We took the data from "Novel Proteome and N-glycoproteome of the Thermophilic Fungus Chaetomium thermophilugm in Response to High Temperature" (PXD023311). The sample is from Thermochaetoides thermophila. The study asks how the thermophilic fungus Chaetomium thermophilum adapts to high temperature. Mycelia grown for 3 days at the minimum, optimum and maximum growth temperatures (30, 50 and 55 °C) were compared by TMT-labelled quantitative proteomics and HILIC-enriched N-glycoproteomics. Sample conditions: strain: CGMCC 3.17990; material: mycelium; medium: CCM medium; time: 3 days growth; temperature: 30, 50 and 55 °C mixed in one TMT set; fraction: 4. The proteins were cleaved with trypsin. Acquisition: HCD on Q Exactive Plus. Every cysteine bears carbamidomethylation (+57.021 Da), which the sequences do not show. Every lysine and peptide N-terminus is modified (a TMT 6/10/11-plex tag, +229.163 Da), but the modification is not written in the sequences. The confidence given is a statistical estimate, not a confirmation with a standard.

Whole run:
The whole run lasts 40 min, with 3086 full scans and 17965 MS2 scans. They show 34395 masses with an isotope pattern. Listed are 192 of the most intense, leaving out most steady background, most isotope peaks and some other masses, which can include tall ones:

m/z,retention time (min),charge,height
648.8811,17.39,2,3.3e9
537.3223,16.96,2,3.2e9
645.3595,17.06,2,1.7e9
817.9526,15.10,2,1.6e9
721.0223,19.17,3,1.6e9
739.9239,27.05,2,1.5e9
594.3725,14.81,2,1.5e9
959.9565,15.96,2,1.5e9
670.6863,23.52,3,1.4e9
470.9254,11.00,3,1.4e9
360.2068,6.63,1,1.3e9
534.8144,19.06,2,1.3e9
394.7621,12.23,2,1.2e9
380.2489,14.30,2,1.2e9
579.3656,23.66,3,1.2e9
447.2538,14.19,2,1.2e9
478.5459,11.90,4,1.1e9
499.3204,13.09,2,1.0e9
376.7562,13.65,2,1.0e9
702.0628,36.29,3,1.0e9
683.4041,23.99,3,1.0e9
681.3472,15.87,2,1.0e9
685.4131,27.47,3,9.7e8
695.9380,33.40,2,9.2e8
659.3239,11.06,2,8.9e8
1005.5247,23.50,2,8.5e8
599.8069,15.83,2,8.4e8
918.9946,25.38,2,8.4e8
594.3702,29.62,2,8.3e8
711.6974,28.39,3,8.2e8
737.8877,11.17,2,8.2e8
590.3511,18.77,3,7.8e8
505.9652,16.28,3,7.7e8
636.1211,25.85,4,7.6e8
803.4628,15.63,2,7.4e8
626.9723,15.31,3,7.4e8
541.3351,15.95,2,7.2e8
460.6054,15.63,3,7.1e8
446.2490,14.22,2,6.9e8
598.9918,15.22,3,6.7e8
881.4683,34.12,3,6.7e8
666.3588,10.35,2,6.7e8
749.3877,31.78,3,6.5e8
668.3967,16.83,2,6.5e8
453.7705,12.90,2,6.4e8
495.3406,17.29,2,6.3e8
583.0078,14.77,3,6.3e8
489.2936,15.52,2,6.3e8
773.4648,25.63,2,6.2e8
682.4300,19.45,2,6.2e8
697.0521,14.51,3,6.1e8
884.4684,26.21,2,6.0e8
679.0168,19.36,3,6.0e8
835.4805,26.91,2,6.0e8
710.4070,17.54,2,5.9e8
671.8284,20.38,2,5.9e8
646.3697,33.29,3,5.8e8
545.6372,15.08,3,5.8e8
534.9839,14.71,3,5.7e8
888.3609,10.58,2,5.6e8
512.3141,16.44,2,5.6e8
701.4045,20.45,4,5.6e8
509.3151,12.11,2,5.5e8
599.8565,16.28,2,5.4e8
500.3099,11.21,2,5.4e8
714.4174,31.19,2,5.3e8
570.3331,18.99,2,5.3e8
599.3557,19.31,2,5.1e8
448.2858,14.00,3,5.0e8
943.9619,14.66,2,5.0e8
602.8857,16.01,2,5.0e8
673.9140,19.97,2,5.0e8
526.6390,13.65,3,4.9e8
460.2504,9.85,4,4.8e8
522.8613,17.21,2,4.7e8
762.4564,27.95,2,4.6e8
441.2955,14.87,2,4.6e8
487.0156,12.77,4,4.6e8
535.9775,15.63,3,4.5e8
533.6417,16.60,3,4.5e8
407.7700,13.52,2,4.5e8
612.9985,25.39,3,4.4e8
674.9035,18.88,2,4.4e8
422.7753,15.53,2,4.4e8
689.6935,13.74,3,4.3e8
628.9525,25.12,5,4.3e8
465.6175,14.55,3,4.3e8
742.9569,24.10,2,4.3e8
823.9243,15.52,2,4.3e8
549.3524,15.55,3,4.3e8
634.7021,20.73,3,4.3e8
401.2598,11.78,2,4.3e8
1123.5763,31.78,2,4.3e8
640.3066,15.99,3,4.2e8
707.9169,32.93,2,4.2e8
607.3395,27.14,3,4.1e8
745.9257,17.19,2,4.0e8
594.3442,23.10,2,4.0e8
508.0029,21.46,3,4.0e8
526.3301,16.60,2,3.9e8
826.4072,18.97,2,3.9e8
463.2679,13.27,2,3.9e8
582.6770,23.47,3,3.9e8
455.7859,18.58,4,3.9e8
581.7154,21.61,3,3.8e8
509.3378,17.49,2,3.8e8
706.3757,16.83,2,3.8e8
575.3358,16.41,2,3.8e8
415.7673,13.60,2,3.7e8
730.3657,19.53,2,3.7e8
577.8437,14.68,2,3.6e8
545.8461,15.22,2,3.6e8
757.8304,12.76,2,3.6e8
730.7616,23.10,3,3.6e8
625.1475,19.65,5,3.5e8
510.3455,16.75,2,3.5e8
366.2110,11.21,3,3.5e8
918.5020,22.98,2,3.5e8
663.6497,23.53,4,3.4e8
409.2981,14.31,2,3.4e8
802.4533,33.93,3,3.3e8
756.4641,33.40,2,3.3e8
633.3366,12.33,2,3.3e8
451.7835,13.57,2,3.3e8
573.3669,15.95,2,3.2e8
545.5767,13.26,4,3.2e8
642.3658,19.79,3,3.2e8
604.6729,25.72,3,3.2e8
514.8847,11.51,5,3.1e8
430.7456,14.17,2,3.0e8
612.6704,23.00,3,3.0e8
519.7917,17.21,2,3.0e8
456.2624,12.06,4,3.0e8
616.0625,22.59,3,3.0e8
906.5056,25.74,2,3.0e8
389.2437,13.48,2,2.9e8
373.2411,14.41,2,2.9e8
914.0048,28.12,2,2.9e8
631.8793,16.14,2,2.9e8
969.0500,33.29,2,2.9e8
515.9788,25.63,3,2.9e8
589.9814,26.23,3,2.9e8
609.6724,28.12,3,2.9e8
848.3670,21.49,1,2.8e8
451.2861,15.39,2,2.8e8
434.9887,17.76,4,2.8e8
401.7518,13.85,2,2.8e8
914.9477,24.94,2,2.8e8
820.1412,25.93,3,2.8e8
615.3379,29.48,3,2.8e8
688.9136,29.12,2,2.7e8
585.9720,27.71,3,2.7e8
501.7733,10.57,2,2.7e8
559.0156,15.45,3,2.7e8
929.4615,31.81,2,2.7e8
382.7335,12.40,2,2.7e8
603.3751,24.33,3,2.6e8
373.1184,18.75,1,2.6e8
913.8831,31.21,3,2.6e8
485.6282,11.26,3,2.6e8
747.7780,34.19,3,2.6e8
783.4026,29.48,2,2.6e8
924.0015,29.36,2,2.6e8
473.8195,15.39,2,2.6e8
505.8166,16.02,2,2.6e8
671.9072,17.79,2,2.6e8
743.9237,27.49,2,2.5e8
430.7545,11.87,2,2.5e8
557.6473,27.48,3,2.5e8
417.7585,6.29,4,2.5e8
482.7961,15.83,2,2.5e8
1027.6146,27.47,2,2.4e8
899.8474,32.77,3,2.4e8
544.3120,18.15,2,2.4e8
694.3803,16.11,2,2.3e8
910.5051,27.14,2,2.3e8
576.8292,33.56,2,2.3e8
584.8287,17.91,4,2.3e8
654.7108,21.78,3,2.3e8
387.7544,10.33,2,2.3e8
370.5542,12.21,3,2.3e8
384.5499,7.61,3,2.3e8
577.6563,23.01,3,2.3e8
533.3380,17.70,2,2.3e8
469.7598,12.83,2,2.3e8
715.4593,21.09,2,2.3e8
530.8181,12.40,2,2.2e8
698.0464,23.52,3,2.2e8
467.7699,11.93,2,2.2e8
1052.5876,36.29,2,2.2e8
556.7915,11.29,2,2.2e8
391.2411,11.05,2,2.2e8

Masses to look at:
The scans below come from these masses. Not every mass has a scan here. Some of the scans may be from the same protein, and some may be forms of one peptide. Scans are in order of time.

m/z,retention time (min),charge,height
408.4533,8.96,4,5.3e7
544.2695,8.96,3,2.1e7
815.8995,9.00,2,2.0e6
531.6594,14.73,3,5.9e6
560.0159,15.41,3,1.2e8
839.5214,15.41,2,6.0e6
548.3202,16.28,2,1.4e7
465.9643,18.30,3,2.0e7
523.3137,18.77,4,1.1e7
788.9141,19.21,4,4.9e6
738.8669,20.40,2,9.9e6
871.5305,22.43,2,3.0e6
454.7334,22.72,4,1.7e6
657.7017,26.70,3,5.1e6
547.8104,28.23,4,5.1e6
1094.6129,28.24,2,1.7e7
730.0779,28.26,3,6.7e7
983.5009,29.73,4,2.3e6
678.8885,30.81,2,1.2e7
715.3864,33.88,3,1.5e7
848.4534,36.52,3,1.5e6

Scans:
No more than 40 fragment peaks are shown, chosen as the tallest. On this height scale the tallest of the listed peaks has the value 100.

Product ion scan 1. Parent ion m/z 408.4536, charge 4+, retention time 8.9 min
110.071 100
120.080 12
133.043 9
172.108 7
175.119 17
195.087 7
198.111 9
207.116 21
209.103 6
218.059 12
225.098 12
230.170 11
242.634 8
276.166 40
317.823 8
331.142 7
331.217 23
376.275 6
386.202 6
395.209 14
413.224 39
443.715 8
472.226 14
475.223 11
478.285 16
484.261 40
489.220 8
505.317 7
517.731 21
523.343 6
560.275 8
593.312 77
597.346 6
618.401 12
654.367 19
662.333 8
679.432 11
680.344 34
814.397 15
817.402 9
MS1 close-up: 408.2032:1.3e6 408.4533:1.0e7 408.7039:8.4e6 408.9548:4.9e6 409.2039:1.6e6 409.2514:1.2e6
Proposed peptide: TFDSHCGIAHTR
Confidence: very high
From: glutamine--fructose-6-phosphate transaminase (isomerizing) (CTHT_0003740, G0RZP9, Chaetomium thermophilum)
Peak labels:
110.071  immonium H
593.312  b3
276.166  y2
484.261  y4
413.224  y3
680.344  b4
331.217  b1
207.116  y3²⁺
517.731  b7²⁺
654.367  y6
175.119  y1
478.285  b2
814.397  y7
120.080  immonium F
225.098  int. SH
218.059  int. CG
230.170  whole tag
198.111  y3-H2O²⁺
133.043  immonium C(cam)
817.402  b5
489.220  b6²⁺
242.634  y4²⁺
662.333  b4-H2O
317.823  y8³⁺
331.142  int. CGI
209.103  int. AH
597.346  y5

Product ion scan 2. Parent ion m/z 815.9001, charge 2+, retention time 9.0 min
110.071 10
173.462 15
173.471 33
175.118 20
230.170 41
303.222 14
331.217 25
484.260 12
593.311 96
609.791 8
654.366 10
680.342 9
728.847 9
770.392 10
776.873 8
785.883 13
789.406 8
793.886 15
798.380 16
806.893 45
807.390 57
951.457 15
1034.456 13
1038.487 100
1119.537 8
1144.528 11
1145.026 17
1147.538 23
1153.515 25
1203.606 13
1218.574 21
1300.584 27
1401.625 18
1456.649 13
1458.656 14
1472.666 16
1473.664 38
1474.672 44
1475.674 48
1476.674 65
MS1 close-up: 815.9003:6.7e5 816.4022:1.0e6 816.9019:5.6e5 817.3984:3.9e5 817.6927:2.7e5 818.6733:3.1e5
Same neutral mass as scan 1, at another charge and at about the same time. Shared peaks include that scan's b1, b3, b4, y1, y4 and y6.
Proposed peptide: TFDSHCGIAHTR
Confidence: very high
From: glutamine--fructose-6-phosphate transaminase (isomerizing) (CTHT_0003740, G0RZP9, Chaetomium thermophilum)
Peak labels:
1038.487  y9
593.311  b3
807.390  precursor-NH3²⁺
806.893  precursor-H2O²⁺
230.170  whole tag
1300.584  y11
331.217  b1
1153.515  y10
1147.538  b8
1218.574  b9
175.118  y1
951.457  y8
303.222  a1
1034.456  b7
484.260  y4
654.366  y6
110.071  immonium H
680.342  b4
728.847  b11²⁺
1119.537  a8
609.791  b9²⁺

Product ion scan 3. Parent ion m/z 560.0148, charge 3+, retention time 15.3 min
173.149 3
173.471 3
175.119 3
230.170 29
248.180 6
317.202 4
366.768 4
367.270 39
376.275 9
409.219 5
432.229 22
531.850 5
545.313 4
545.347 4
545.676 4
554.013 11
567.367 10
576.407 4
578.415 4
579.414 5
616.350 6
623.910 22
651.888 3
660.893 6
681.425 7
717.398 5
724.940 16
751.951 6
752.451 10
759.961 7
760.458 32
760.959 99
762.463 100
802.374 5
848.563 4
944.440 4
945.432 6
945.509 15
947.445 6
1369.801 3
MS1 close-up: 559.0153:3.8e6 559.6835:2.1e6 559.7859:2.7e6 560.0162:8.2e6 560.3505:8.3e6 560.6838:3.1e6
Proposed peptide: SDIATIDKK
Confidence: very high
From: Autophagy-related protein (CTHT_0004990, G0RY09, Chaetomium thermophilum)
Peak labels:
367.270  y2²⁺
230.170  whole tag
623.910  y7²⁺
432.229  b2
945.509  b7
554.013  precursor-H2O³⁺
567.367  y6²⁺
376.275  y1
681.425  y8²⁺
616.350  b4
717.398  b5
531.850  y5²⁺
317.202  b1
545.313  b3
848.563  y3
651.888  b8²⁺

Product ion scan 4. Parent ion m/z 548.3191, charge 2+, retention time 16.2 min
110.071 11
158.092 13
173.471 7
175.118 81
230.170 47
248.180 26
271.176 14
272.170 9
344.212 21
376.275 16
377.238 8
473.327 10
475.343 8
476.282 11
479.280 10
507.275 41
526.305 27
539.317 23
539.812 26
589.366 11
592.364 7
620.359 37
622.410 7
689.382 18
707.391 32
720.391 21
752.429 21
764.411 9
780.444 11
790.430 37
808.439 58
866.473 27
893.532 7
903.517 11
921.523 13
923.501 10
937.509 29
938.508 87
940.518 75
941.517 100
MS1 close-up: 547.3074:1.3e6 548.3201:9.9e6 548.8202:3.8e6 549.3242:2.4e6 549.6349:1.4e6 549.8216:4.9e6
Proposed peptide: NYISTIR
Confidence: very high
From: glutamine--fructose-6-phosphate transaminase (isomerizing) (CTHT_0003740, G0RZP9, Chaetomium thermophilum)
Peak labels:
175.118  y1
808.439  b5
230.170  whole tag
507.275  b2
790.430  b5-H2O
620.359  b3
707.391  b4
539.812  precursor-NH3²⁺
539.317  precursor-H2O²⁺
344.212  b1
752.429  y6
689.382  b4-H2O
271.176  y2-NH3
921.523  b6
158.092  y1-NH3
903.517  b6-H2O
589.366  y5
780.444  a5
476.282  y4
479.280  a2
893.532  a6
592.364  a3

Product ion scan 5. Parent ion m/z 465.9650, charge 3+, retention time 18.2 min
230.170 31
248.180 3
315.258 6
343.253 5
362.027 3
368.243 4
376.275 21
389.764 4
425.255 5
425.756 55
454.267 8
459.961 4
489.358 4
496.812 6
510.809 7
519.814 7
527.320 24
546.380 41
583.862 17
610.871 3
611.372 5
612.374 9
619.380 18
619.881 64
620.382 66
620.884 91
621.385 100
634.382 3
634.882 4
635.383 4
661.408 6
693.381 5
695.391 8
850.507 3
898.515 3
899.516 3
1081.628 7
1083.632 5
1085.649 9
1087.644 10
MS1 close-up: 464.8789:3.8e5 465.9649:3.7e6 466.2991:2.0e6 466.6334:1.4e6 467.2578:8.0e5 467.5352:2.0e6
Proposed peptide: LDHVRGIK
Confidence: low
From: Alpha,alpha-trehalose phosphate synthase subunit-like protein (CTHT_0055710, G0SC30, Chaetomium thermophilum), if the peptide is right
Peak labels:
425.756  b5²⁺
546.380  y3
230.170  whole tag
527.320  y7²⁺
376.275  y1
454.267  b6²⁺
510.809  b7²⁺
315.258  a1
343.253  b1
459.961  precursor-H2O³⁺
489.358  y2
850.507  b5

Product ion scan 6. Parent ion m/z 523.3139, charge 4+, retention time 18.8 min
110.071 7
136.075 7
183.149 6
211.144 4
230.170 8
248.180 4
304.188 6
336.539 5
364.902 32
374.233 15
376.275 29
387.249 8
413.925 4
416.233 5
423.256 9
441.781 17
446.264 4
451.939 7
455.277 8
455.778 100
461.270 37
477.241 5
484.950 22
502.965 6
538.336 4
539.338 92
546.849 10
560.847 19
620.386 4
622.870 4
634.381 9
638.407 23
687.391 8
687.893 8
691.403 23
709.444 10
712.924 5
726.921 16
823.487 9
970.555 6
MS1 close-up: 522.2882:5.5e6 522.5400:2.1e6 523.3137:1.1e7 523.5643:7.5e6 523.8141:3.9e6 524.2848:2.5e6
Proposed peptide: ADKHPLFNAVYK
Confidence: very high
From: 2-methoxy-6-polyprenyl-1,4-benzoquinol methylase, mitochondrial (COQ5, G0S8V1, Chaetomium thermophilum)
Peak labels:
455.778  b4²⁺
539.338  y2
461.270  b8³⁺
376.275  y1
691.403  b8²⁺
638.407  y3
484.950  b9³⁺
560.847  b6²⁺
726.921  b9²⁺
374.233  b6³⁺
709.444  y4
634.381  b7²⁺
423.256  b7³⁺
823.487  y5
387.249  b3²⁺
230.170  whole tag
110.071  immonium H
136.075  immonium Y
304.188  b4³⁺
183.149  int. PL-CO
970.555  y6
416.233  b2
336.539  b5³⁺
211.144  int. PL

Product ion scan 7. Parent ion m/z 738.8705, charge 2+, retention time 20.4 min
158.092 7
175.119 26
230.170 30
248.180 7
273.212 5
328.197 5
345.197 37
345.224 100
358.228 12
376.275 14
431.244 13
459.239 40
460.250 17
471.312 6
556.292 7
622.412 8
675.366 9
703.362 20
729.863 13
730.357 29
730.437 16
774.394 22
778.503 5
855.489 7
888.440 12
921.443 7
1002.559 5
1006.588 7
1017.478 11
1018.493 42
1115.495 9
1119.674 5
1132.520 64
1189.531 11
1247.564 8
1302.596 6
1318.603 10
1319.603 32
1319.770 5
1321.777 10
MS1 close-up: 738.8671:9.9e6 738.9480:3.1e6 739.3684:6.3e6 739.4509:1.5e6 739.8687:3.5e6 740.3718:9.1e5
Proposed peptide: DNPFANEDGLR
Confidence: high
From: Alpha,alpha-trehalose phosphate synthase subunit-like protein (CTHT_0055710, G0SC30, Chaetomium thermophilum)
Peak labels:
345.224  y3
1018.493  y9
459.239  b2
345.197  b1
230.170  whole tag
730.357  precursor-NH3²⁺
175.119  y1
774.394  b5
703.362  b4
460.250  y4
431.244  a2
729.863  precursor-H2O²⁺
888.440  b6
1189.531  b9
1017.478  b7
675.366  a4
158.092  y1-NH3
556.292  b3
921.443  y8
328.197  y3-NH3
Probable second peptide in the scan: QINNGVFVK (2+, m/z 738.95): y1 376.275, b2 471.312, y3 622.412, y5 778.503, b6 855.489, b7 1002.559, y7 1006.588, y8 1119.674

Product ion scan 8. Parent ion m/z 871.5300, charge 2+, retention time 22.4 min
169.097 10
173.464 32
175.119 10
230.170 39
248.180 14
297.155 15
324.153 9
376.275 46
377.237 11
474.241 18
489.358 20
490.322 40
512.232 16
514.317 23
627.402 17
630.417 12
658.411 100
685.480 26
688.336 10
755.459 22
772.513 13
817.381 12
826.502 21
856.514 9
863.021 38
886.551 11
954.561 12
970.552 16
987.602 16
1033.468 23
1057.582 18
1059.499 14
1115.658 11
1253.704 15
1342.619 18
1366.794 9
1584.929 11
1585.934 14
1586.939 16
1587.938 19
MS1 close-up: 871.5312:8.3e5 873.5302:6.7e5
Proposed peptide: GLNLQTNSPVIK
Confidence: very high
From: FAD dependent oxidoreductase domain-containing protein (CTHT_0044540, G0S948, Chaetomium thermophilum)
Peak labels:
376.275  y1
230.170  whole tag
863.021  precursor-NH3²⁺
685.480  y4
514.317  b3
755.459  b5
489.358  y2
1057.582  b8
627.402  b4
987.602  y7
970.552  b7
1253.704  b10
772.513  y5
1115.658  y8
886.551  y6
1366.794  b11
856.514  b6

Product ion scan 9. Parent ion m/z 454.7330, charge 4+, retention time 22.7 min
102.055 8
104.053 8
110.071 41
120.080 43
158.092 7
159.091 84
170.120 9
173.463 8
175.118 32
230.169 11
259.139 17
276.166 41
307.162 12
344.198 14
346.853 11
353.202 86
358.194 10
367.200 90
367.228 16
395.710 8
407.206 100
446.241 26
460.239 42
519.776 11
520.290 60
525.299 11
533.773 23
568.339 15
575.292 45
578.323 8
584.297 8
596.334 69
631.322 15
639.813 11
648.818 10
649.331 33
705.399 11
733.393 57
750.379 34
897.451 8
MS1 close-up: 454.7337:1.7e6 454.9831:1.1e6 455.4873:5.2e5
Proposed peptide: HTGAHWFTELMTR
Confidence: very high
From: Alpha,alpha-trehalose phosphate synthase subunit-like protein (CTHT_0055710, G0SC30, Chaetomium thermophilum)
Peak labels:
407.206  y3
367.200  b5²⁺
159.091  immonium W
596.334  b4
520.290  y4
733.393  b5
575.292  b8-H2O²⁺
120.080  immonium F
460.239  b6²⁺
110.071  immonium H
276.166  y2
750.379  y6
649.331  y5
175.118  y1
533.773  b7²⁺
259.139  y2-NH3
367.228  b1
631.322  y5-H2O
568.339  a4
307.162  b6³⁺
639.813  b9-H2O²⁺
230.169  whole tag
525.299  b3
705.399  a5
358.194  b5-H2O²⁺
648.818  b9²⁺
104.053  immonium M
897.451  y7
584.297  b8²⁺
578.323  b4-H2O
102.055  immonium E
158.092  y1-NH3

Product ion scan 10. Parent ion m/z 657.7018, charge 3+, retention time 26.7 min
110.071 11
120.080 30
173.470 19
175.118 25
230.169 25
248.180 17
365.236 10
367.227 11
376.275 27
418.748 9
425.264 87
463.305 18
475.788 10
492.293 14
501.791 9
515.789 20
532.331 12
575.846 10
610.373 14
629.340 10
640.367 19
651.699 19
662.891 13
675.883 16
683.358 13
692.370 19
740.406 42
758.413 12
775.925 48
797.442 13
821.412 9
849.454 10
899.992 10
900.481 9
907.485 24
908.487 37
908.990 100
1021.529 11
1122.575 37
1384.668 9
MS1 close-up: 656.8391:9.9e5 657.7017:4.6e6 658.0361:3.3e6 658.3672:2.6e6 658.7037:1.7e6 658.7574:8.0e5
Proposed peptide: KFDTLSEAEAFVR
Confidence: very high
From: Ribonuclease H (CTHT_0047370, G0S9W0, Chaetomium thermophilum)
Peak labels:
425.264  b3²⁺
775.925  b10²⁺
740.406  b9²⁺
1122.575  y10
120.080  immonium F
175.118  y1
230.169  whole tag
692.370  y6
651.699  precursor-H2O³⁺
640.367  b7²⁺
675.883  b8²⁺
492.293  y4
532.331  b5²⁺
1021.529  y9
475.788  b4²⁺
849.454  b11²⁺
575.846  b6²⁺
1384.668  y12
821.412  y7

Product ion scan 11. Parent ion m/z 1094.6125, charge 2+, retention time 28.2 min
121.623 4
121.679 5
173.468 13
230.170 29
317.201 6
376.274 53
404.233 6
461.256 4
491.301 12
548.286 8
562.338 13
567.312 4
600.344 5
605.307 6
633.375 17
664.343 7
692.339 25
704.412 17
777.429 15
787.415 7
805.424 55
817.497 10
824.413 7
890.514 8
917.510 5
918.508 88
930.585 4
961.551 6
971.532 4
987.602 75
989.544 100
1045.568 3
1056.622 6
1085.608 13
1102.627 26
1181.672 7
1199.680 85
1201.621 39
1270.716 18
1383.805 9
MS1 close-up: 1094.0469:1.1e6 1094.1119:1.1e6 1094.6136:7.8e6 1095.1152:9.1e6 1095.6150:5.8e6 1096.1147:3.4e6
Proposed peptide: SSGSGSLLAPN[Deamidated]GLLAAADK
Confidence: very high
From: glutamine--fructose-6-phosphate transaminase (isomerizing) (CTHT_0003740, G0RZP9, Chaetomium thermophilum)
Peak labels:
989.544  b9
918.508  b8
1199.680  y10
987.602  y8
805.424  b7
376.274  y1
1201.621  b11
230.170  whole tag
1102.627  y9
692.339  b6
1270.716  y11
633.375  y4
704.412  y5
777.429  a7
562.338  y3
1085.608  precursor-H2O²⁺
491.301  y2
817.497  y6
1383.805  y12
890.514  a8
548.286  b4
664.343  a6
787.415  b7-H2O
1181.672  y10-H2O
317.201  b1
605.307  b5
961.551  a9
404.233  b2
600.344  y10²⁺
567.312  int. PN[Deamidated]GLLA
930.585  y7
971.532  b9-H2O
461.256  b3

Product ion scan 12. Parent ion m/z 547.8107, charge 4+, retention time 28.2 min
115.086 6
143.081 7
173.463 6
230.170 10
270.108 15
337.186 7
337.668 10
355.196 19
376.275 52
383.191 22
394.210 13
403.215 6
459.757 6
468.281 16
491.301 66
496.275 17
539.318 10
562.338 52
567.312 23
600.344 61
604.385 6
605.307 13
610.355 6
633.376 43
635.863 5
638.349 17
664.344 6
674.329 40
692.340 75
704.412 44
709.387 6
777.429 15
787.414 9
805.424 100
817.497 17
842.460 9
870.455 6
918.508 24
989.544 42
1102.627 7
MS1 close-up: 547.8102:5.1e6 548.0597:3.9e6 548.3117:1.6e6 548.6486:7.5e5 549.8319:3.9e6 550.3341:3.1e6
The same neutral mass as scan 11, at another charge and at about the same time. The peaks in common include that scan's y1, y2, y3, y4, y5, y6, y9 and y10²⁺.
Proposed peptide: SSGSGSLLAPN[Deamidated]GLLAAADK
Confidence: high
From: glutamine--fructose-6-phosphate transaminase (isomerizing) (CTHT_0003740, G0RZP9, Chaetomium thermophilum)
Peak labels:
805.424  b7
692.340  b6
491.301  y2
600.344  y10²⁺
562.338  y3
376.275  y1
704.412  y5
633.376  y4
989.544  b9
674.329  b6-H2O
918.508  b8
567.312  int. PN[Deamidated]GLLA
383.191  int. PN[Deamidated]GL
817.497  y6
496.275  int. PN[Deamidated]GLL
270.108  int. PN[Deamidated]G
777.429  a7
605.307  b5
230.170  whole tag
787.414  b7-H2O
1102.627  y9
143.081  int. AA
664.344  a6
115.086  int. AA-CO
635.863  y11²⁺

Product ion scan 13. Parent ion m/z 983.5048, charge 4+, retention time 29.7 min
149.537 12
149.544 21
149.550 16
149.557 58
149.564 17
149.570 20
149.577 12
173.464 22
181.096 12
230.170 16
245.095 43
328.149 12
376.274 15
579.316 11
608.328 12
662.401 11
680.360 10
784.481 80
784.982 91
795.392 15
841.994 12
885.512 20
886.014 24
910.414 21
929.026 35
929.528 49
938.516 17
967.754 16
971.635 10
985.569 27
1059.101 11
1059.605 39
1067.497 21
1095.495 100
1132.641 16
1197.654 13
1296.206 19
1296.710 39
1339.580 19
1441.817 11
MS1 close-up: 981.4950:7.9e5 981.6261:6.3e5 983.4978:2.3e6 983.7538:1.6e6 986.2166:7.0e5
Proposed peptide: AFMTDDGQPM[Oxidation]PTEFFLSSDPSAIVEHTKK as its M+1 isotope
Confidence: very high
From: glutamine--fructose-6-phosphate transaminase (isomerizing) (CTHT_0003740, G0RZP9, Chaetomium thermophilum)
Peak labels:
1095.495  b8
784.982  y10²⁺ iso1
784.481  y10²⁺
929.528  y13²⁺ iso1
245.095  int. PM[Oxidation]
1059.605  y15²⁺ iso1
1296.710  y19²⁺ iso1
929.026  y13²⁺
985.569  y14²⁺
886.014  y12²⁺ iso1
1067.497  a8
910.414  b6
885.512  y12²⁺
1339.580  b10
1296.206  y19²⁺
230.170  whole tag
1132.641  y16²⁺
795.392  b5
376.274  y1
328.149  int. PTE
841.994  y11²⁺
1059.101  y15²⁺
579.316  b3
971.635  y4
680.360  b4

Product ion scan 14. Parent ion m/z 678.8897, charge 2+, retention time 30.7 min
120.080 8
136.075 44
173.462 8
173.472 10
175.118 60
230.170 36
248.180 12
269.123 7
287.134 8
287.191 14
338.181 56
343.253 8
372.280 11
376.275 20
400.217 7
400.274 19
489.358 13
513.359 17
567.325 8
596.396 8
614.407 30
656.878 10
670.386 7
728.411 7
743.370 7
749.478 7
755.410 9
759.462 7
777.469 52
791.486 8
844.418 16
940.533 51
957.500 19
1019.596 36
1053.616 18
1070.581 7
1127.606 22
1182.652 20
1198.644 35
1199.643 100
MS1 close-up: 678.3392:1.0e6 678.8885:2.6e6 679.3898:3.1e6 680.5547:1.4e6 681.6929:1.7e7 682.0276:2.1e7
Proposed peptide: GILTYYLER
Confidence: very high
From: Alpha,alpha-trehalose phosphate synthase subunit-like protein (CTHT_0055710, G0SC30, Chaetomium thermophilum)
Peak labels:
175.118  y1
777.469  b5
940.533  b6
136.075  immonium Y
230.170  whole tag
614.407  b4
1182.652  b8
957.500  y7
400.274  b2
1053.616  b7
513.359  b3
844.418  y6
287.191  b1
372.280  a2
287.134  y2-NH3
596.396  b4-H2O
400.217  y3-NH3
1070.581  y8
743.370  y5
759.462  b5-H2O
749.478  a5

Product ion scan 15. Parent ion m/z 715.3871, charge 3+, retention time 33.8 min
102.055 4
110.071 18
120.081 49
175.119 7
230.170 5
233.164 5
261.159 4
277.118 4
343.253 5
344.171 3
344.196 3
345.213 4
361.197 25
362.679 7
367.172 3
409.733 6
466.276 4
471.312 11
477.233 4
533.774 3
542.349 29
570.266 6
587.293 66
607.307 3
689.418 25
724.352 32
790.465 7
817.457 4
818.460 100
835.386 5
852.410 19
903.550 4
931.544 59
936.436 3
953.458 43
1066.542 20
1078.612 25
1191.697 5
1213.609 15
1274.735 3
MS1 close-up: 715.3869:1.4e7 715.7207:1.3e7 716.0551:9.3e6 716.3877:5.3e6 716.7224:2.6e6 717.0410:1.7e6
Proposed peptide: LQAFEIFLTQHPEWR
Confidence: very high
From: Alpha,alpha-trehalose phosphate synthase subunit-like protein (CTHT_0055710, G0SC30, Chaetomium thermophilum)
Peak labels:
818.460  b5
587.293  y4
931.544  b6
120.081  immonium F
953.458  y7
724.352  y5
542.349  b3
689.418  b4
1078.612  b7
361.197  y2
1066.542  y8
852.410  y6
110.071  immonium H
1213.609  y9
471.312  b2
790.465  a5
362.679  y5²⁺
175.119  y1
570.266  y4-NH3
835.386  y6-NH3
1191.697  b8
230.170  whole tag
233.164  int. IF-CO
343.253  b1
261.159  int. IF
903.550  a6
477.233  y7²⁺
102.055  immonium E
277.118  int. FE
367.172  int. TQH
344.171  y2-NH3
1274.735  b9-H2O
607.307  y9²⁺
936.436  y7-NH3
533.774  y8²⁺

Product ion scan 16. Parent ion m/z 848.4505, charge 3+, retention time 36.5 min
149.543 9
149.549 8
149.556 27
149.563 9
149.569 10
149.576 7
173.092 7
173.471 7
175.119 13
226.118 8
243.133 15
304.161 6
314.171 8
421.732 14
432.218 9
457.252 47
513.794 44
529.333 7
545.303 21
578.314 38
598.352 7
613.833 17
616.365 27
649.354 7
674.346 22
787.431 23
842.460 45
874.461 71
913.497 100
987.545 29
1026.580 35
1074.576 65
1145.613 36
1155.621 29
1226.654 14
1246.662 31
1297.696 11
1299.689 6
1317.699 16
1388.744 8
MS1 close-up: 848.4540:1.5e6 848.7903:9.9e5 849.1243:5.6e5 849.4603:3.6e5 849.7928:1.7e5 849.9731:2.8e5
Proposed peptide: IWSPEALEAATASLSLELQER
Confidence: high
From: Translation machinery-associated protein 22 (CTHT_0003250, G0RZK2, Chaetomium thermophilum)
Peak labels:
913.497  b6
874.461  y7
1074.576  y9
842.460  b5
1145.613  y10
1026.580  b7
1246.662  y11
987.545  y8
1155.621  b8
616.365  b3
787.431  y6
674.346  y5
545.303  y4
1317.699  y12
243.133  int. LE
1226.654  b9
175.119  y1
1297.696  b10
432.218  y3
314.171  int. EAL
1388.744  y13
529.333  b2
598.352  b3-H2O
173.092  int. AT
1299.689  y12-H2O
304.161  y2

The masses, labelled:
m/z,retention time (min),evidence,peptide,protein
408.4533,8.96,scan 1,TFDSHCGIAHTR,glutamine--fructose-6-phosphate transaminase (isomerizing) (G0RZP9)
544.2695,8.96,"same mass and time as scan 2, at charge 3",TFDSHCGIAHTR,glutamine--fructose-6-phosphate transaminase (isomerizing) (G0RZP9)
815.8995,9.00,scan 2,TFDSHCGIAHTR,glutamine--fructose-6-phosphate transaminase (isomerizing) (G0RZP9)
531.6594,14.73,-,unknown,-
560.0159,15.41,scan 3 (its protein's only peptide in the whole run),SDIATIDKK,Autophagy-related protein (G0RY09) (rests on one peptide)
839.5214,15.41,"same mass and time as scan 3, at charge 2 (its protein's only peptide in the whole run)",SDIATIDKK,Autophagy-related protein (G0RY09) (rests on one peptide)
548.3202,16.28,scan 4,NYISTIR,glutamine--fructose-6-phosphate transaminase (isomerizing) (G0RZP9)
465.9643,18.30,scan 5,LDHVRGIK (uncertain),"Alpha,alpha-trehalose phosphate synthase subunit-like protein (G0SC30), if the peptide is right"
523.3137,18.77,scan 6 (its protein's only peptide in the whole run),ADKHPLFNAVYK,COQ5 (rests on one peptide)
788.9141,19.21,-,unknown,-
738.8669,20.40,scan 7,DNPFANEDGLR,"Alpha,alpha-trehalose phosphate synthase subunit-like protein (G0SC30)"
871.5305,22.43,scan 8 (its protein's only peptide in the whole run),GLNLQTNSPVIK,FAD dependent oxidoreductase domain-containing protein (G0S948) (rests on one peptide)
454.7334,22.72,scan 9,HTGAHWFTELMTR,"Alpha,alpha-trehalose phosphate synthase subunit-like protein (G0SC30)"
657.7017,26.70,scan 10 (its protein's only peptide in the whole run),KFDTLSEAEAFVR,Ribonuclease H (G0S9W0) (rests on one peptide)
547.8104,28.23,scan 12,SSGSGSLLAPN[Deamidated]GLLAAADK,glutamine--fructose-6-phosphate transaminase (isomerizing) (G0RZP9)
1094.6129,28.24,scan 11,SSGSGSLLAPN[Deamidated]GLLAAADK,glutamine--fructose-6-phosphate transaminase (isomerizing) (G0RZP9)
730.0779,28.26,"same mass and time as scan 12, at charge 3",SSGSGSLLAPN[Deamidated]GLLAAADK,glutamine--fructose-6-phosphate transaminase (isomerizing) (G0RZP9)
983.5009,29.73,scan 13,AFMTDDGQPM[Oxidation]PTEFFLSSDPSAIVEHTKK as its M+1 isotope,glutamine--fructose-6-phosphate transaminase (isomerizing) (G0RZP9)
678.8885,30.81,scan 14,GILTYYLER,"Alpha,alpha-trehalose phosphate synthase subunit-like protein (G0SC30)"
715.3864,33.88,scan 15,LQAFEIFLTQHPEWR,"Alpha,alpha-trehalose phosphate synthase subunit-like protein (G0SC30)"
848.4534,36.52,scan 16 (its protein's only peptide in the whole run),IWSPEALEAATASLSLELQER,Translation machinery-associated protein 22 (G0RZK2) (rests on one peptide)

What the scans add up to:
- Scans 1, 2, 4, 11, 12 and 13: 4 peptides of glutamine--fructose-6-phosphate transaminase (isomerizing) (CTHT_0003740, G0RZP9, Chaetomium thermophilum). These scans cover residues 125-136, 286-304, 314-342 and 428-434 of its 752 residues.
- Scans 7, 9, 14 and 15: 4 peptides of Alpha,alpha-trehalose phosphate synthase subunit-like protein (CTHT_0055710, G0SC30, Chaetomium thermophilum). These scans cover residues 69-79, 433-447, 598-610 and 743-751 of its 905 residues. Scan 5 may belong here too.